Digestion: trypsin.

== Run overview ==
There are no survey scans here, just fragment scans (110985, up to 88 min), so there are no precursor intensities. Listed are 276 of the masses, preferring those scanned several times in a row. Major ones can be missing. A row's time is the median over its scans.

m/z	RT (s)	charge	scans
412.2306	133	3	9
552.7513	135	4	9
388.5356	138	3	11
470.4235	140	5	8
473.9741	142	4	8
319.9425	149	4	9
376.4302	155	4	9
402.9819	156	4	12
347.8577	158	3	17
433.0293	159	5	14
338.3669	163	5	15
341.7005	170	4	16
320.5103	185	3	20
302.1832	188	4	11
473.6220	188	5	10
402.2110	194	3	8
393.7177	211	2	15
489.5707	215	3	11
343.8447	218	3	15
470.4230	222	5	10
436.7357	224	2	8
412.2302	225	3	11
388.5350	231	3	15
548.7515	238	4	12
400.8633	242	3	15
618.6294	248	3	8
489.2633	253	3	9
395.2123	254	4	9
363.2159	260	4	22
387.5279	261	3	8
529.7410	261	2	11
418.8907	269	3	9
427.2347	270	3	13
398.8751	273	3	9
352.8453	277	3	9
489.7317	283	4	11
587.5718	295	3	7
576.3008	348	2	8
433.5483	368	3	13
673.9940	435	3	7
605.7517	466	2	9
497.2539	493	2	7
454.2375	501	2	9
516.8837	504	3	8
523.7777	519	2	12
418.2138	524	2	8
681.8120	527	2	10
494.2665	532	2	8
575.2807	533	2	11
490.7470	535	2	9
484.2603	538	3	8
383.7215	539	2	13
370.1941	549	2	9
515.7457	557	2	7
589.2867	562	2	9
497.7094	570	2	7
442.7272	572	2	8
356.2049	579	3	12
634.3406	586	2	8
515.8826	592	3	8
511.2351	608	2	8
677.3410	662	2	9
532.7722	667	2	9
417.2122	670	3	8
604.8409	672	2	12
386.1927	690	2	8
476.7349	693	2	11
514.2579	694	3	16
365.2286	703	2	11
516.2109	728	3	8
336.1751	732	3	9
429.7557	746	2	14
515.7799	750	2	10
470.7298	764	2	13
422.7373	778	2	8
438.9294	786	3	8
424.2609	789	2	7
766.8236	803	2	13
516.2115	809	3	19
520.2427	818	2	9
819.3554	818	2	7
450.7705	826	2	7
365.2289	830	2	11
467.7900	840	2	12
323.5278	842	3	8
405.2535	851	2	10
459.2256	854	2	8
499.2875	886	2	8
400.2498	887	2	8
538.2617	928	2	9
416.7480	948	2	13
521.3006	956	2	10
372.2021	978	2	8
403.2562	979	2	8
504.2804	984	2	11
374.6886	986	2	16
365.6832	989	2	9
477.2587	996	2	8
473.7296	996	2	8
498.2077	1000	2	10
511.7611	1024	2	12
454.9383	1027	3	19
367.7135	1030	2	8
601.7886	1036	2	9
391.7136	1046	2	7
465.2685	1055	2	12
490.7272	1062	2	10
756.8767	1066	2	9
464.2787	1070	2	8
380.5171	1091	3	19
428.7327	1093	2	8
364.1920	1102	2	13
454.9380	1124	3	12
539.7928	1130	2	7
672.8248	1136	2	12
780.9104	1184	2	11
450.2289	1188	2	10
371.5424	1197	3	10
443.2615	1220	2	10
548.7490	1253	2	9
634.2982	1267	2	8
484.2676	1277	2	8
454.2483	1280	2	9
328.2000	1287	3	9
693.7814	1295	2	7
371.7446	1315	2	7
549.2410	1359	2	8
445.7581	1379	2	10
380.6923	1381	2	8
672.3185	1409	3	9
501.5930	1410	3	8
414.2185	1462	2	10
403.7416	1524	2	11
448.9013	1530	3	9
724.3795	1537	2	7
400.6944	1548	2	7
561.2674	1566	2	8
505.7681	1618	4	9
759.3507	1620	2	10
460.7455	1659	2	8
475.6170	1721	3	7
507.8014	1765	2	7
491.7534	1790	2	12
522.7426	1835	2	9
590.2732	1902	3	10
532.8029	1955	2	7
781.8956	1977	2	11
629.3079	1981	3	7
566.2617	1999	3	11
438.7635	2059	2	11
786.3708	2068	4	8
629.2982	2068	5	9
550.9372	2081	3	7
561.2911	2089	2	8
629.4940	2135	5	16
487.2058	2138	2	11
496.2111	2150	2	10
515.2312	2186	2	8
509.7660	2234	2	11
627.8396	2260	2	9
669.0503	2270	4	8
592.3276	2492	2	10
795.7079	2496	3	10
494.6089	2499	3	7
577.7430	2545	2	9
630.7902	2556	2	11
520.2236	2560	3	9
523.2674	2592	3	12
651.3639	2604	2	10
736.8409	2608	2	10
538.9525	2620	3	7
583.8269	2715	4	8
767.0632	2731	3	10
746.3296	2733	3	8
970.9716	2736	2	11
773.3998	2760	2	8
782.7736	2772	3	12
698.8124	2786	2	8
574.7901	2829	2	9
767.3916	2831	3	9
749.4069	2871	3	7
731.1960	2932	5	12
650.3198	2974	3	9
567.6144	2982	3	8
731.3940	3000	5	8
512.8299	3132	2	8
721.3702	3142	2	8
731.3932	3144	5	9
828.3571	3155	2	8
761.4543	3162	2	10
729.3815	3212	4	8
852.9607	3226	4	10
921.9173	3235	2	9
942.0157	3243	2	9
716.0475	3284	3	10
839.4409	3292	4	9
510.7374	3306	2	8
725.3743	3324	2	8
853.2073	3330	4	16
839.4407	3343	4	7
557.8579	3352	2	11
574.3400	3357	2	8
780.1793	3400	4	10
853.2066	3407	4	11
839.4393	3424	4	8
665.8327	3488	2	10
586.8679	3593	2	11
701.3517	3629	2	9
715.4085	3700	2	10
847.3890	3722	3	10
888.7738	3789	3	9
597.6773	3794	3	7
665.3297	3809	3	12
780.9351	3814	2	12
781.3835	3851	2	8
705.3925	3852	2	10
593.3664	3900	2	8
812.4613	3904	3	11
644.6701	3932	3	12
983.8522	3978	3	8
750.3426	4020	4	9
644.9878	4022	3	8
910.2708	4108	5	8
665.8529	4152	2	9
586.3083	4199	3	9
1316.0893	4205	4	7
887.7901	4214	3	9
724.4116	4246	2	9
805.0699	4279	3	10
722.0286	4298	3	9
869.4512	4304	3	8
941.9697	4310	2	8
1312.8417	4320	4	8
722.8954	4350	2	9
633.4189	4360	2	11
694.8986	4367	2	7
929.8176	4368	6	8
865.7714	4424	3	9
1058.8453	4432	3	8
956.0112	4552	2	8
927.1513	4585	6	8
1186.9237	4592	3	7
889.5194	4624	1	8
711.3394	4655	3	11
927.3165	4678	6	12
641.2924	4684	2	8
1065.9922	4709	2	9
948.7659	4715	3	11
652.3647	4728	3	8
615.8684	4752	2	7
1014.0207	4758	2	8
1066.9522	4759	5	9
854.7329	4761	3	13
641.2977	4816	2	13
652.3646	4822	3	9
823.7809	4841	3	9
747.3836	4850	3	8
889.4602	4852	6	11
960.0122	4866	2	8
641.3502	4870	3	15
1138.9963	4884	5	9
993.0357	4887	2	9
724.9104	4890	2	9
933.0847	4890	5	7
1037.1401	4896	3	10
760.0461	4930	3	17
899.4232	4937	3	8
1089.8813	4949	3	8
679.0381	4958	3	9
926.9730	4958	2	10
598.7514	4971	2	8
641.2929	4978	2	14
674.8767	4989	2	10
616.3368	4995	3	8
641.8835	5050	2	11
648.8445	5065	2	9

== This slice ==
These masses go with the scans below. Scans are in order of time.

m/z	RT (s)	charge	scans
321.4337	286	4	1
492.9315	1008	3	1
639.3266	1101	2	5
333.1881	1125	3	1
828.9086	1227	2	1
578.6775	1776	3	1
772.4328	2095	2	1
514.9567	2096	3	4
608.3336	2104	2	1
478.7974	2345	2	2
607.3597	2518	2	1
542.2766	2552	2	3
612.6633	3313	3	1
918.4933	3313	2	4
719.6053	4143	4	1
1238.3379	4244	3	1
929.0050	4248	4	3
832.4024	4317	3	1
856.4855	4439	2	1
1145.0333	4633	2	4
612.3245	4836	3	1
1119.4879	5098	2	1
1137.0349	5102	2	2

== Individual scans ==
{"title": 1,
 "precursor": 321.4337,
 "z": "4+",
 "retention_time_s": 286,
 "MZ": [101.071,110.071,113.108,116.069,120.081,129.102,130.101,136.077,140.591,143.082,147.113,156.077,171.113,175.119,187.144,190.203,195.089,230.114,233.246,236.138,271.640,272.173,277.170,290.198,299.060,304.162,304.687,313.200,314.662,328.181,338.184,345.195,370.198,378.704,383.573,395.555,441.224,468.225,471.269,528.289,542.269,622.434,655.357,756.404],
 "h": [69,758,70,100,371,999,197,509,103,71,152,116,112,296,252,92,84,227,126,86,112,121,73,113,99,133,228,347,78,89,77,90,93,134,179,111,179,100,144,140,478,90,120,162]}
Putative peptide: VKPTTTLTHER
ID confidence: 99%
Fragment matches:
110.071	imm H
175.119	y1
271.640	y4 2+
304.162	y2
328.181	y5 2+
378.704	y6 2+
441.224	y3
542.269	y4
655.357	y5
756.404	y6

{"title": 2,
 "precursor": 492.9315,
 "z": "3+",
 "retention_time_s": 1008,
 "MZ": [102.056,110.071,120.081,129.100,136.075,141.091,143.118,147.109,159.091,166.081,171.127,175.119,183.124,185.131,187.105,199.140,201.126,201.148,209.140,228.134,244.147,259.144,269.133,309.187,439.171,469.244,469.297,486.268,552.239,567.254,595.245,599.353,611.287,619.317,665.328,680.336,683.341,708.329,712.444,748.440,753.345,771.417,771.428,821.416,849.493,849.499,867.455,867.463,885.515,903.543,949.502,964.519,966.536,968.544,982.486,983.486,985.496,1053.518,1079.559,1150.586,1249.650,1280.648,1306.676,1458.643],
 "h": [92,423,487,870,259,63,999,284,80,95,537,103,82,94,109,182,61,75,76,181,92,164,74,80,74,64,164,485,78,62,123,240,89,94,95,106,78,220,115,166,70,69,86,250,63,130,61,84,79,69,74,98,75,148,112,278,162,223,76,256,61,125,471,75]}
Putative peptide: AVGVADDHILPGNAK
ID confidence: 99%
Fragment matches:
110.071	imm H
143.118	a2
201.126	y2-NH3
228.134	b3
309.187	b4-H2O
469.244	y5-NH3
486.268	y5
599.353	y6
712.444	y7
849.493	y8
964.519	y9
1079.559	y10
1150.586	y11
1249.650	y12
1306.676	y13

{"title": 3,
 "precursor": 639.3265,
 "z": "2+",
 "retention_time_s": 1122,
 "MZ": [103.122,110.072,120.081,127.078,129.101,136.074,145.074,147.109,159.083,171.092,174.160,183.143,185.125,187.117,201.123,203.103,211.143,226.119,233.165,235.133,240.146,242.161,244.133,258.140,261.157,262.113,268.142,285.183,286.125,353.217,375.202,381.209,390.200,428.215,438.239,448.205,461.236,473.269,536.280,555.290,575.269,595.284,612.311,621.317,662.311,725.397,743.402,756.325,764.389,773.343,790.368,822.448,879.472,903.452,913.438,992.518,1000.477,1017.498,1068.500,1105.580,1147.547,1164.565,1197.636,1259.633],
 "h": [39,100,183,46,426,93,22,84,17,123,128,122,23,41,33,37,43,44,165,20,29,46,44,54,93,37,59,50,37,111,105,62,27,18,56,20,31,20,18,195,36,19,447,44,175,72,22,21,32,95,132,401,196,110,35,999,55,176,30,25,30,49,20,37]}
Putative peptide: IFNLQSNANEK
ID confidence: 99%
Fragment matches:
120.081	imm F
129.101	y1-H2O
233.165	a2
261.157	b2
375.202	b3
390.200	y3
461.236	y4
662.311	y6
773.343	y7-NH3
790.368	y7
903.452	y8
1000.477	y9-NH3
1017.498	y9
1147.547	y10-NH3
1164.565	y10

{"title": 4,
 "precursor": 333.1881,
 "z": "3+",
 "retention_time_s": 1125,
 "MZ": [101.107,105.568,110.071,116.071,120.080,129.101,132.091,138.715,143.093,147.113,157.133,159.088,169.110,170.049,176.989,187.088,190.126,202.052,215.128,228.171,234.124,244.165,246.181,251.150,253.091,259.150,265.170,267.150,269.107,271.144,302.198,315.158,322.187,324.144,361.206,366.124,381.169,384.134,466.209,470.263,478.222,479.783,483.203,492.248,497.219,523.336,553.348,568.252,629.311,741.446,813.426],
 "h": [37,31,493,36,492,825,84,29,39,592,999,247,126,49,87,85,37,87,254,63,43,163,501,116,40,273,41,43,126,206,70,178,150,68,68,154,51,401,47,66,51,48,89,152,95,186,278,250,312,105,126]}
Putative peptide: ALAIHMDVK
ID confidence: 98%
Fragment matches:
101.107	imm K
110.071	imm H
129.101	y1-H2O
147.113	y1
157.133	a2
228.171	a3
246.181	y2
315.158	y5 2+
322.187	int. AIH
361.206	y3
384.134	int. HMD
483.203	int. HMDV
492.248	y4
497.219	int. IHMD
629.311	y5
813.426	y7

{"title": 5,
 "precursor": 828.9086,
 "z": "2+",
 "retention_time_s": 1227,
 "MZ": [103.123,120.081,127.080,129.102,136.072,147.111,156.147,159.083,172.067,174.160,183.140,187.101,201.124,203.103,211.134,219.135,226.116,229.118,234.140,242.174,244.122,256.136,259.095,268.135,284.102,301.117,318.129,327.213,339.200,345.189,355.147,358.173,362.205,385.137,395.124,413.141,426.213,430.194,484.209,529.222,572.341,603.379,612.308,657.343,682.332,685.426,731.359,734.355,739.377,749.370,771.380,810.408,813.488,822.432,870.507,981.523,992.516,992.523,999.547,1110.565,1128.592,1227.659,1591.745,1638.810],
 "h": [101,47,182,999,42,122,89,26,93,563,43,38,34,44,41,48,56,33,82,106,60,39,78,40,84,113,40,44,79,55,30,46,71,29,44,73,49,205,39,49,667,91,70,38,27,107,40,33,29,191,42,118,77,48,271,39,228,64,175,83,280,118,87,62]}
Putative peptide: GNEEVEEGGALPLQSK
ID confidence: 99%
Fragment matches:
129.102	y1-H2O
147.111	y1
301.117	b3
339.200	int. PLQ
362.205	y3
529.222	b5
572.341	y5
685.426	y6
813.488	y8
870.507	y9
999.547	y10
1128.592	y11
1227.659	y12

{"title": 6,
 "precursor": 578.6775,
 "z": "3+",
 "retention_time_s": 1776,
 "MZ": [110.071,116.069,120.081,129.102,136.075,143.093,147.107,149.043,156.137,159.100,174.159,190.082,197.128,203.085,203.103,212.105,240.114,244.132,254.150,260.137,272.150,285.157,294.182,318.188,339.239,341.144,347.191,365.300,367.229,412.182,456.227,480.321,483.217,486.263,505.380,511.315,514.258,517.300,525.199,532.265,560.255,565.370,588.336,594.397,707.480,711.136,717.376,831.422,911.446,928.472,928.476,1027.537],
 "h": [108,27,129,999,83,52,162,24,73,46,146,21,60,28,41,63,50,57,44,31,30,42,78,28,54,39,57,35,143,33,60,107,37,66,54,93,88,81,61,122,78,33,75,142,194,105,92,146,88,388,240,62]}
Putative peptide: VKPVGIIVPNEAAVAEK
ID confidence: 99%
Fragment matches:
129.102	y1-H2O
254.150	int. PVG
341.144	int. PNE
347.191	y3
412.182	int. PNEA
456.227	y9-NH3 2+
480.321	int. PVGII
483.217	int. PNEAA
517.300	y5
588.336	y6
594.397	b6
707.480	b7
717.376	y7
831.422	y8
911.446	y9-NH3
928.472	y9
1027.537	y10

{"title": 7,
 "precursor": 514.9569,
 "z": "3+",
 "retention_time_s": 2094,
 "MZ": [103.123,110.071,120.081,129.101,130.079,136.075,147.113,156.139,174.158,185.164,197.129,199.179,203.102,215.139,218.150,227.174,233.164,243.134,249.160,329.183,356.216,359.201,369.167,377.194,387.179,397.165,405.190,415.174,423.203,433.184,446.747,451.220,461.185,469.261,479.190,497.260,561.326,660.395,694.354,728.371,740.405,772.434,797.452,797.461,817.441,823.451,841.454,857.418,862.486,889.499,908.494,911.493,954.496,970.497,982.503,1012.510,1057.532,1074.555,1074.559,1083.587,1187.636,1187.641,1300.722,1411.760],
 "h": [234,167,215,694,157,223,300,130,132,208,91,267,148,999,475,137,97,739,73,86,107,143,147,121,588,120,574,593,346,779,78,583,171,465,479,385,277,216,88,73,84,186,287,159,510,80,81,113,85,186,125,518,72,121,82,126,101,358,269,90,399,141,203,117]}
Putative peptide: IEILYNHVTLEAK
ID confidence: 99%
Fragment matches:
110.071	imm H
129.101	y1-H2O
136.075	imm Y
147.113	y1
215.139	a2
218.150	y2
243.134	b2
329.183	y3-H2O
356.216	b3
415.174	int. YNH
561.326	y5
660.395	y6
797.452	y7
911.493	y8
1057.532	y9-NH3
1074.559	y9
1083.587	b9
1187.641	y10
1300.722	y11
1411.760	y12-H2O

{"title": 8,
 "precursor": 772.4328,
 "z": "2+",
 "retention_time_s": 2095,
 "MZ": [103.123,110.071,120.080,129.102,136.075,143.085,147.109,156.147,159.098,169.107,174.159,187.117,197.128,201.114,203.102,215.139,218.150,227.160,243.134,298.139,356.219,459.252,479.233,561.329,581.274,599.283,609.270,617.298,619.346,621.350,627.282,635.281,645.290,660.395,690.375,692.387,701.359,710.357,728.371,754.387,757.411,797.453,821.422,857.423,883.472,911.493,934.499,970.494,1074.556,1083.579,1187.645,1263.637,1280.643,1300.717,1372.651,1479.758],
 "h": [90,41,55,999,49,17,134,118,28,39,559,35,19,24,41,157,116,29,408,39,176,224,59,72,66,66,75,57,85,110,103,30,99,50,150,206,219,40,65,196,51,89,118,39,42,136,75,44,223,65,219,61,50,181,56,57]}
Putative peptide: IEILYNHVTLEAK isolated at M+1
ID confidence: 99%
Fragment matches:
110.071	imm H
129.102	y1-H2O
136.075	imm Y
215.139	a2
218.150	y2
243.134	b2
356.219	b3
561.329	y5
660.395	y6
690.375	b12-NH3 2+
797.453	y7
883.472	b7
911.493	y8
1074.556	y9
1083.579	b9
1187.645	y10
1300.717	y11

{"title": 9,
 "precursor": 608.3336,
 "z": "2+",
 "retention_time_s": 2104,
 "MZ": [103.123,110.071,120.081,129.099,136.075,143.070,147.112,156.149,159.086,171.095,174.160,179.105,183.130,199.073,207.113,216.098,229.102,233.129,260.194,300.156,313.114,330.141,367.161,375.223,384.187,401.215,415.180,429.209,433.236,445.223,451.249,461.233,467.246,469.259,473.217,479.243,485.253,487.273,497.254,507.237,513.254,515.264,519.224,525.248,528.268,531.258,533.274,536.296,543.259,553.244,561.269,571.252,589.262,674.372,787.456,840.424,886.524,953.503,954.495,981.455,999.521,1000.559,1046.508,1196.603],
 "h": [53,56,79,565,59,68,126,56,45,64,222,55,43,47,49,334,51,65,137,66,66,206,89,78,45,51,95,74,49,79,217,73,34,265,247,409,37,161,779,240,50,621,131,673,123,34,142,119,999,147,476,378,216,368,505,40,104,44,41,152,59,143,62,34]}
Putative peptide: TNNVIGEIDIK
ID confidence: 99%
Fragment matches:
147.112	y1
199.073	b2-NH3
216.098	b2
260.194	y2
313.114	b3-NH3
330.141	b3
375.223	y3
401.215	a4
429.209	b4
674.372	y6
787.456	y7
886.524	y8
1000.559	y9

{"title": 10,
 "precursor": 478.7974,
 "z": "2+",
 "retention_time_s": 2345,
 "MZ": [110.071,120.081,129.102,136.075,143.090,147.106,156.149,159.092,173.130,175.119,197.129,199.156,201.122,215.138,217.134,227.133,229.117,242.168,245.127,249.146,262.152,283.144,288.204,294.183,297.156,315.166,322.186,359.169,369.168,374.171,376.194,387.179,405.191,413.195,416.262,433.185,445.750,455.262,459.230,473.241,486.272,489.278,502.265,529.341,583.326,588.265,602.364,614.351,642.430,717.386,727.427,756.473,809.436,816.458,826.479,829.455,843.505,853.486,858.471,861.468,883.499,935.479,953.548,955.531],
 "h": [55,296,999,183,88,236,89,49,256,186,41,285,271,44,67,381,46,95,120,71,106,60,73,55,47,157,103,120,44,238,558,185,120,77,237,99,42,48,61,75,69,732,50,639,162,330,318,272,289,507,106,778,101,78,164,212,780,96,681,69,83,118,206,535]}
Putative peptide: LSNLLQLR
ID confidence: 99%
Fragment matches:
173.130	a2
175.119	y1
201.122	b2
288.204	y2
297.156	b3-H2O
315.166	b3
416.262	y3
529.341	y4
642.430	y5
756.473	y6
826.479	y7-NH3
843.505	y7

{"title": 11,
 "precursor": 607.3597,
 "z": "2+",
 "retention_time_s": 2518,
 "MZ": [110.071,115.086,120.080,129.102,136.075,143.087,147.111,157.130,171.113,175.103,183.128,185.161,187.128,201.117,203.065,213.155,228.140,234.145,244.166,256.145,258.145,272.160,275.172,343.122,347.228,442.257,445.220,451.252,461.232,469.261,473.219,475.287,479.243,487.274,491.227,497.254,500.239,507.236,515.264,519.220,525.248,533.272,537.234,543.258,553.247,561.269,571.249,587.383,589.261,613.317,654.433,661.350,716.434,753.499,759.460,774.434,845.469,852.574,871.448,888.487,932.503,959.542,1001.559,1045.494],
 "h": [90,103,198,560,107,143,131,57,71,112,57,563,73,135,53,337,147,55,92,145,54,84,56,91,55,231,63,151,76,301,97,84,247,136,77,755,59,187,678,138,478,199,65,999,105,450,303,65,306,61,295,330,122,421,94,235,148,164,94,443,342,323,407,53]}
Putative peptide: LVLNLGESLQK
ID confidence: 90%
Fragment matches:
129.102	y1-H2O
147.111	y1
258.145	y2-NH3
275.172	y2
475.287	y4
661.350	y6
774.434	y7
871.448	y8-NH3
1001.559	y9

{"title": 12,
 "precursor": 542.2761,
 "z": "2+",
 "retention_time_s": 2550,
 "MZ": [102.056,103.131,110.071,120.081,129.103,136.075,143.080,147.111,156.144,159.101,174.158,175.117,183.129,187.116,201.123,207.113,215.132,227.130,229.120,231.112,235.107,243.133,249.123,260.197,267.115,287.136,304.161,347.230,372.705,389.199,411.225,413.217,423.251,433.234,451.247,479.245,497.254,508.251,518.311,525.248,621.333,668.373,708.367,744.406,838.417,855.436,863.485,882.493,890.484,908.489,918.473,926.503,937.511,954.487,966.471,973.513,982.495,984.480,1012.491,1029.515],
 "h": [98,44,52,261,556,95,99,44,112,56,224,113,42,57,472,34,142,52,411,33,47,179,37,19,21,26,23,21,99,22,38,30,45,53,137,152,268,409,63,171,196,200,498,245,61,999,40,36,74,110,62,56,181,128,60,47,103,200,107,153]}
Putative peptide: VEFSIGFER
ID confidence: 99%
Fragment matches:
102.056	imm E
120.081	imm F
175.117	y1
201.123	a2
207.113	int. FS-CO
229.120	b2
235.107	int. FS
287.136	y2-NH3
304.161	y2
508.251	y4
621.333	y5
708.367	y6
838.417	y7-NH3
855.436	y7
966.471	y8-H2O
984.480	y8

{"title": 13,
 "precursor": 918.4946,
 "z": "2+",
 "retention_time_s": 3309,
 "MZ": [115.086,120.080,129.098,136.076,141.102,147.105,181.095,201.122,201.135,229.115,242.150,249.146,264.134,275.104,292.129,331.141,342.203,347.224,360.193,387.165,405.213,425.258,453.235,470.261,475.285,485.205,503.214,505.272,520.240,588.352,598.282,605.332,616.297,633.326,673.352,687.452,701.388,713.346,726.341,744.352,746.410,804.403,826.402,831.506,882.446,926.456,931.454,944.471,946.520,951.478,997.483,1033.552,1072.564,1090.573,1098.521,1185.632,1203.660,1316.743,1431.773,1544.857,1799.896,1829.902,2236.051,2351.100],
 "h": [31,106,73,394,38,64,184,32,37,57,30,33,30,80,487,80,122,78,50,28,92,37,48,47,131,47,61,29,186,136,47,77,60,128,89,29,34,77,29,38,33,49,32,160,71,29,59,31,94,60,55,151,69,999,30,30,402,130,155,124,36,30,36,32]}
Putative peptide: YQLDLIGSDGSVIQSIK
ID confidence: 99%
Fragment matches:
136.076	imm Y
201.122	int. SI
242.150	int. QL
264.134	a2
275.104	b2-NH3
292.129	b2
342.203	int. LDL
405.213	b3
470.261	int. QLDL
475.285	y4
503.214	b4-NH3
520.240	b4
605.332	a5
616.297	b5-NH3
633.326	b5
746.410	b6
946.520	y9
1033.552	y10
1072.564	y11-H2O
1090.573	y11
1203.660	y12
1316.743	y13
1431.773	y14
1544.857	y15

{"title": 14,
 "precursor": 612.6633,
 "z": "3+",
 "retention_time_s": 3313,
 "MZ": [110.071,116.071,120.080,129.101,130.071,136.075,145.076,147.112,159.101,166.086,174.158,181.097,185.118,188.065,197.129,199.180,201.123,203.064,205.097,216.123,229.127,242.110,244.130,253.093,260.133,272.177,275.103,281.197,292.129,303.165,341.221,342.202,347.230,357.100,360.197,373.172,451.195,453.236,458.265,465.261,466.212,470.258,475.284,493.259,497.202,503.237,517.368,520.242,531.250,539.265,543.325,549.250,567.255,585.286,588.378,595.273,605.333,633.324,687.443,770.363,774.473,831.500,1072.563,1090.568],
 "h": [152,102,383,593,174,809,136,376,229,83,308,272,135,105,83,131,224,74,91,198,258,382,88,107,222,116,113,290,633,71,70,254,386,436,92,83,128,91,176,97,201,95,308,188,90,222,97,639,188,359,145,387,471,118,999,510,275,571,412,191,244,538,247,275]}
Same neutral mass as scan 13, at another charge and at about the same time. Shared peaks include scan 13's b2, b4, b5, y4 and y11.
Putative peptide: YQLDLIGSDGSVIQSIK
ID confidence: 99%
Fragment matches:
129.101	y1-H2O
136.075	imm Y
147.112	y1
201.123	int. SI
244.130	int. GSV
275.103	b2-NH3
292.129	b2
341.221	int. VIQ
342.202	int. LDL
347.230	y3
373.172	int. IGSD
458.265	y4-NH3
470.258	int. QLDL
475.284	y4
520.242	b4
588.378	y5
605.333	a5
633.324	b5
687.443	y6
774.473	y7
831.500	y8
1072.563	y11-H2O
1090.568	y11

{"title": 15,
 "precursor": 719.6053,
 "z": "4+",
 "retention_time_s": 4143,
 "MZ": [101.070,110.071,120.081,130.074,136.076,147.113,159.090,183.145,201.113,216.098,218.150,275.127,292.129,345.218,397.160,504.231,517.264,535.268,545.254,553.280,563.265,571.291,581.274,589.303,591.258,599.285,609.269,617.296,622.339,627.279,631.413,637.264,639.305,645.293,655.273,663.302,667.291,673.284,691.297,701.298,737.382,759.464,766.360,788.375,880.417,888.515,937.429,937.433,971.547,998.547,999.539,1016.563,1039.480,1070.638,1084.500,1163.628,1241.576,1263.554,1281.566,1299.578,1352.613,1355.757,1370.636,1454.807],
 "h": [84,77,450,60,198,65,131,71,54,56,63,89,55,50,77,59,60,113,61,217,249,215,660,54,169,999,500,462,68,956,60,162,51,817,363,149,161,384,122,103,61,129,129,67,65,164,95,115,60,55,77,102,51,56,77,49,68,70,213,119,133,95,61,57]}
Putative peptide: HHQTYVNGFNTAVDQFQELSDLLAK
ID confidence: 99%
Fragment matches:
101.070	imm Q
110.071	imm H
120.081	imm F
136.076	imm Y
147.113	y1
218.150	y2
275.127	b2
504.231	b4
591.258	b10-NH3 2+
663.302	b17 3+
667.291	b5
759.464	y7
766.360	b6
880.417	b7
888.515	y8
937.429	b8
998.547	y9-H2O
999.539	y9-NH3
1016.563	y9
1084.500	b9
1163.628	y10
1281.566	b11-H2O
1299.578	b11
1352.613	b12-H2O
1370.636	b12

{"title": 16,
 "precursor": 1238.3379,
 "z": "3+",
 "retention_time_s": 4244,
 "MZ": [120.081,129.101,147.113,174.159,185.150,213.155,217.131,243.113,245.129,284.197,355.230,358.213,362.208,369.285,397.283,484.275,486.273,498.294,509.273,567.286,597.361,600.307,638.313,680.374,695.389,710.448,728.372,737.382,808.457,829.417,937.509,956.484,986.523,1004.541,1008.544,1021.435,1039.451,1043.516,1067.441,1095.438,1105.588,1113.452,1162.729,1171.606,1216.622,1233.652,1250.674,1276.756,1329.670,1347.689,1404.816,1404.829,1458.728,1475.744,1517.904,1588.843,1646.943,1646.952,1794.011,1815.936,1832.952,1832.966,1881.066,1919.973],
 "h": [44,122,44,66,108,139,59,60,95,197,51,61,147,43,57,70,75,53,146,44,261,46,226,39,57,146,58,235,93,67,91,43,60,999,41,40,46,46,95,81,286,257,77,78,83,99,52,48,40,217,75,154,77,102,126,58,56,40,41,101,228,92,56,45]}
Putative peptide: VLAIAEIKPQVNQIEFSPFLQNQTPGIVEFSQK
ID confidence: 99%
Fragment matches:
120.081	imm F
129.101	y1-H2O
147.113	y1
245.129	int. PF
284.197	b3
358.213	int. PFL
362.208	y3
369.285	a4
397.283	b4
486.273	int. PFLQ
509.273	y4
567.286	int. PQVNQ
597.361	b6
638.313	y5
680.374	int. PQVNQI
710.448	b7
728.372	int. PFLQNQ
737.382	y6
986.523	y9-H2O
1004.541	y9
1105.588	y10
1162.729	b11
1216.622	y11-NH3
1233.652	y11
1276.756	b12
1329.670	y12-H2O
1347.689	y12
1404.816	b13
1458.728	y13-NH3
1475.744	y13
1517.904	b14
1588.843	y14
1646.952	b15
1794.011	b16
1815.936	y16-NH3
1832.952	y16
1881.066	b17
1919.973	y17

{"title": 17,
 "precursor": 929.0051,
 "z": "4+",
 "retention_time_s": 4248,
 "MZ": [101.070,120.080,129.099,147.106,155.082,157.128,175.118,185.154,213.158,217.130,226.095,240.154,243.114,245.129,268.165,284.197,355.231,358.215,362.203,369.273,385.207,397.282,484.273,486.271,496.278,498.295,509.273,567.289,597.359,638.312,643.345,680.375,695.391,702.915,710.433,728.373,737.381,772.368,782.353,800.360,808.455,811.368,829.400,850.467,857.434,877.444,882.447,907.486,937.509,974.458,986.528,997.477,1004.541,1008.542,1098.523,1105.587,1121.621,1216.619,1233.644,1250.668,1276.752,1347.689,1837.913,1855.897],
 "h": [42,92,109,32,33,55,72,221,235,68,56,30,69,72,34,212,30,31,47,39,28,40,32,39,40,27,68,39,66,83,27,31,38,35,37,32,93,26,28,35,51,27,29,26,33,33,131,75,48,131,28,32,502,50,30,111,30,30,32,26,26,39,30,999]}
The same neutral mass as scan 16, in a different charge state and at about the same time. The peaks in common include that scan's y3, y4, y5, y6, y9, y10, y11 and y12.
Putative peptide: VLAIAEIKPQVNQIEFSPFLQNQTPGIVEFSQK
ID confidence: 99%
Fragment matches:
101.070	imm Q
120.080	imm F
213.158	b2
268.165	int. PGI
284.197	b3
358.215	int. PFL
362.203	y3
385.207	int. AIAE
397.282	b4
486.271	int. PFLQ
496.278	int. PGIVE
509.273	y4
567.289	int. PQVNQ
597.359	b6
638.312	y5
643.345	int. PGIVEF
680.375	int. PQVNQI
702.915	b13 2+
728.373	int. PFLQNQ
737.381	y6
850.467	y7
907.486	y8
986.528	y9-H2O
1004.541	y9
1105.587	y10
1216.619	y11-NH3
1233.644	y11
1276.752	b12
1347.689	y12

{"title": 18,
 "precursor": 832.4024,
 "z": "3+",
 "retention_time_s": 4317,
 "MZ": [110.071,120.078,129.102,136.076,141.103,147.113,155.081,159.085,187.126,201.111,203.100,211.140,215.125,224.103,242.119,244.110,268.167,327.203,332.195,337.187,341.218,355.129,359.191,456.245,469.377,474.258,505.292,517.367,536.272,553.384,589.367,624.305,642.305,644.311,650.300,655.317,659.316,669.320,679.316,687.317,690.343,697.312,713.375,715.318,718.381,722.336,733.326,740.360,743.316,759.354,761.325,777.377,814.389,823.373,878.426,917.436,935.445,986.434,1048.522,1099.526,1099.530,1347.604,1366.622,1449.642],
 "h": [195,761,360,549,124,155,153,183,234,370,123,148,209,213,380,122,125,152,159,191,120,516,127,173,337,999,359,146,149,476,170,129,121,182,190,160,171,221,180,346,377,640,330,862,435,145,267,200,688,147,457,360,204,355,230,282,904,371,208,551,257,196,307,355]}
Putative peptide: SPEHMIQYLFAELGTSGSVDGQK isolated at M+1
ID confidence: 99%
Fragment matches:
110.071	imm H
120.078	imm F
129.102	y1-H2O
136.076	imm Y
147.113	y1
332.195	y3
359.191	int. LGTS
650.300	b11-H2O 2+
659.316	b11 2+
690.343	y7
715.318	b12-NH3 2+
759.354	y8-H2O
777.377	y8
823.373	b7
878.426	y9
917.436	y10-H2O
935.445	y10
986.434	b8
1048.522	y11
1099.526	b9

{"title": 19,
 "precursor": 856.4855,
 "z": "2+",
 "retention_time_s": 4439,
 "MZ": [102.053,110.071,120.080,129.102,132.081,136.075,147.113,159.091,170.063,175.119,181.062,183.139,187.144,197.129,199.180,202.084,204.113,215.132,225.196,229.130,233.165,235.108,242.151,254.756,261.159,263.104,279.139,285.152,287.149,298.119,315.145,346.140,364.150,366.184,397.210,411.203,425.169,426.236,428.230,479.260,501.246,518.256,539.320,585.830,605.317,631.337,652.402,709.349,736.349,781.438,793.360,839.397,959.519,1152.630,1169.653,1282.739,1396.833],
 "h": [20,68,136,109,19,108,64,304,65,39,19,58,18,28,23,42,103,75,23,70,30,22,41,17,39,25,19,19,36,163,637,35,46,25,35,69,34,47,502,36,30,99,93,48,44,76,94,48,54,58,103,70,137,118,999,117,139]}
Putative peptide: WQLIPLSQLIEQNK isolated at M+2
ID confidence: 99%
Fragment matches:
129.102	y1-H2O
147.113	y1
159.091	imm W
242.151	int. QL
261.159	y2
287.149	a2
298.119	b2-NH3
315.145	b2
411.203	b3-NH3
426.236	int. PLSQ
428.230	b3
518.256	y4
539.320	int. PLSQL
631.337	y5
652.402	int. PLSQLI
959.519	y8
1152.630	y10-NH3
1169.653	y10
1282.739	y11

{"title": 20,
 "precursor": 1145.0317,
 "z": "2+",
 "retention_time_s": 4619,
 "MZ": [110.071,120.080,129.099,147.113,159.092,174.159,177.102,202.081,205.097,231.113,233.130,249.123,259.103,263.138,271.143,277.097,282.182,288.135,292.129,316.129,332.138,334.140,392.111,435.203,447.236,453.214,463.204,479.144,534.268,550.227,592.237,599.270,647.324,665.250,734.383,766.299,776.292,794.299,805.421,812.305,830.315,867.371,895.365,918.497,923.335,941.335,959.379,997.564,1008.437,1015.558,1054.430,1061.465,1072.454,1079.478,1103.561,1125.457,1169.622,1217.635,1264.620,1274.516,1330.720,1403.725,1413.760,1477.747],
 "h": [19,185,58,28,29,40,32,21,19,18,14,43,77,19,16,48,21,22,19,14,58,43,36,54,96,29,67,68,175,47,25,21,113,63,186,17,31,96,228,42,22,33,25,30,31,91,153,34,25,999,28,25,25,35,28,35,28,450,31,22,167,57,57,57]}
Putative peptide: EFGFSDEM[Oxidation]IAMPIASLSGGWK
ID confidence: 99%
Fragment matches:
120.080	imm F
147.113	y1
159.092	imm W
177.102	int. FG-CO
202.081	int. SGG
205.097	int. FG
249.123	a2
282.182	int. PIA
292.129	int. GFS
316.129	b3-H2O
334.140	b3
392.111	int. DEM[Oxidation]
447.236	y4
463.204	int. M[Oxidation]IAM
479.144	int. SDEM[Oxidation]
534.268	y5
550.227	b5-H2O
734.383	y7
794.299	b7-H2O
805.421	y8
812.305	b7
918.497	y9
941.335	b8-H2O
1008.437	b9-CH4SO
1015.558	y10
1125.457	b10-H2O
1217.635	y12
1274.516	b11
1330.720	y13
1413.760	y14-CH4SO
1477.747	y14

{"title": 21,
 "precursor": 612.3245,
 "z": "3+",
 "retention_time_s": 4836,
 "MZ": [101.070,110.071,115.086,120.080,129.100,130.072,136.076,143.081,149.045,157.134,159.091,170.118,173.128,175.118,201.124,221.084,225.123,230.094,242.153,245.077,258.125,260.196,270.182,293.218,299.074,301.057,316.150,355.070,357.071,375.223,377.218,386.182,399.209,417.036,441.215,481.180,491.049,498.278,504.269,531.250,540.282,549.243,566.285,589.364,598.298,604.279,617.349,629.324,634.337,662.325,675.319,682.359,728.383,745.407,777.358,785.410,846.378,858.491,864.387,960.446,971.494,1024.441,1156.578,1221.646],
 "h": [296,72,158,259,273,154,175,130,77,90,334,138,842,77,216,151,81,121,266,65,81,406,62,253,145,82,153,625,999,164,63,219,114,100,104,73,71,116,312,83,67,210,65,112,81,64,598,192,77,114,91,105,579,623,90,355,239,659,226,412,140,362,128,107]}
Putative peptide: no peptide assigned

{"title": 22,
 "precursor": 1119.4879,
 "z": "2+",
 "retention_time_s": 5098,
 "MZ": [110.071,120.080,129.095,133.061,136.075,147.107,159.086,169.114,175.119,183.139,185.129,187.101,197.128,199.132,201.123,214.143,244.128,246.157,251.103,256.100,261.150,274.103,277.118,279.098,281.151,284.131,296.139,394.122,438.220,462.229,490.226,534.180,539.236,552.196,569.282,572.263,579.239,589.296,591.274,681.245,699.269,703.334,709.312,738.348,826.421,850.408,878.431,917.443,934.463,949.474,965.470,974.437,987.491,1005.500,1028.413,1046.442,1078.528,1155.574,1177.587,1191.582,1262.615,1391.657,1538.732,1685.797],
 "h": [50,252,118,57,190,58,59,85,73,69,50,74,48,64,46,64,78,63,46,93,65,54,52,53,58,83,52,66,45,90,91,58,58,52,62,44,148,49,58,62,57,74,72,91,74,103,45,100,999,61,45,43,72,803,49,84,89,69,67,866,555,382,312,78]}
Putative peptide: GTDYDFFEAWAPVFESEAR isolated at M+1
ID confidence: 90%
Fragment matches:
120.080	imm F
136.075	imm Y
175.119	y1
197.128	int. PV
246.157	y2
251.103	int. DY-CO
274.103	b3
277.118	int. FE
279.098	int. DY
394.122	int. DYD
462.229	y4
534.180	b5-H2O
552.196	b5
591.274	y5
681.245	b6-H2O
699.269	b6
738.348	y6
917.443	y8-NH3
934.463	y8
987.491	y9-H2O
1005.500	y9
1028.413	b9-H2O
1191.582	y10
1262.615	y11
1391.657	y12
1538.732	y13
1685.797	y14

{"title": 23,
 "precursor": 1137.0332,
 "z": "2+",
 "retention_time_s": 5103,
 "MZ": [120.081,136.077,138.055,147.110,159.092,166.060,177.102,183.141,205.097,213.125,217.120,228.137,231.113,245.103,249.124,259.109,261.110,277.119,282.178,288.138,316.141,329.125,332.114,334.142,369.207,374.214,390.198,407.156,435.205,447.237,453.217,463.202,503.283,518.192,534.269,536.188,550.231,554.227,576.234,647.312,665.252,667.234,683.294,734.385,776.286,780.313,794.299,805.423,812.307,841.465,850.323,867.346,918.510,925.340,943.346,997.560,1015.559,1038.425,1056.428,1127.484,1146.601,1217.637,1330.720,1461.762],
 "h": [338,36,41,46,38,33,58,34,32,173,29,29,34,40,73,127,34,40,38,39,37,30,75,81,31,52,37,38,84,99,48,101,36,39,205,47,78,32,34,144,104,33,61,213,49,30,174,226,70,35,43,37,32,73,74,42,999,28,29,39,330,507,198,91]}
Against scan 20, this peptide measures about 16.00 Da lighter. The peaks in common include that scan's y4, y5, y7, y8, y9, y10, y12 and y13. Moved by the same mass: scan 20's y14 to 1461.762.
Putative peptide: EFGFSDEMIAMPIASLSGGWK
ID confidence: 99%
Fragment matches:
120.081	imm F
159.092	imm W
177.102	int. FG-CO
205.097	int. FG
249.124	a2
259.109	b2-H2O
277.119	b2
334.142	b3
407.156	int. GFSD
447.237	y4
463.202	b4-H2O
534.269	y5
550.231	b5-H2O
665.252	b6-H2O
734.385	y7
794.299	b7-H2O
805.423	y8
812.307	b7
918.510	y9
925.340	b8-H2O
943.346	b8
997.560	y10-H2O
1015.559	y10
1038.425	b9-H2O
1056.428	b9
1127.484	b10
1146.601	y11
1217.637	y12
1330.720	y13
1461.762	y14

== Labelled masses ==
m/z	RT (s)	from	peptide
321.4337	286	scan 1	VKPTTTLTHER
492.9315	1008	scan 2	AVGVADDHILPGNAK
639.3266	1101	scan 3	IFNLQSNANEK
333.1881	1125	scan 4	ALAIHMDVK
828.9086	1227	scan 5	GNEEVEEGGALPLQSK
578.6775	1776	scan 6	VKPVGIIVPNEAAVAEK
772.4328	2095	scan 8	IEILYNHVTLEAK isolated at M+1
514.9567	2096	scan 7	IEILYNHVTLEAK
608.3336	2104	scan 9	TNNVIGEIDIK
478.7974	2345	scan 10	LSNLLQLR
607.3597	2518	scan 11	LVLNLGESLQK
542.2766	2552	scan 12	VEFSIGFER
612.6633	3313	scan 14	YQLDLIGSDGSVIQSIK
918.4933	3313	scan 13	YQLDLIGSDGSVIQSIK
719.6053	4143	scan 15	HHQTYVNGFNTAVDQFQELSDLLAK
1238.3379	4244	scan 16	VLAIAEIKPQVNQIEFSPFLQNQTPGIVEFSQK
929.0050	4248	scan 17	VLAIAEIKPQVNQIEFSPFLQNQTPGIVEFSQK
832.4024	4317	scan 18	SPEHMIQYLFAELGTSGSVDGQK isolated at M+1
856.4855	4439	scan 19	WQLIPLSQLIEQNK isolated at M+2
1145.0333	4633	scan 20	EFGFSDEM[Oxidation]IAMPIASLSGGWK
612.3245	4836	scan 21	unassigned
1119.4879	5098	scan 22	GTDYDFFEAWAPVFESEAR isolated at M+1
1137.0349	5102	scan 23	EFGFSDEMIAMPIASLSGGWK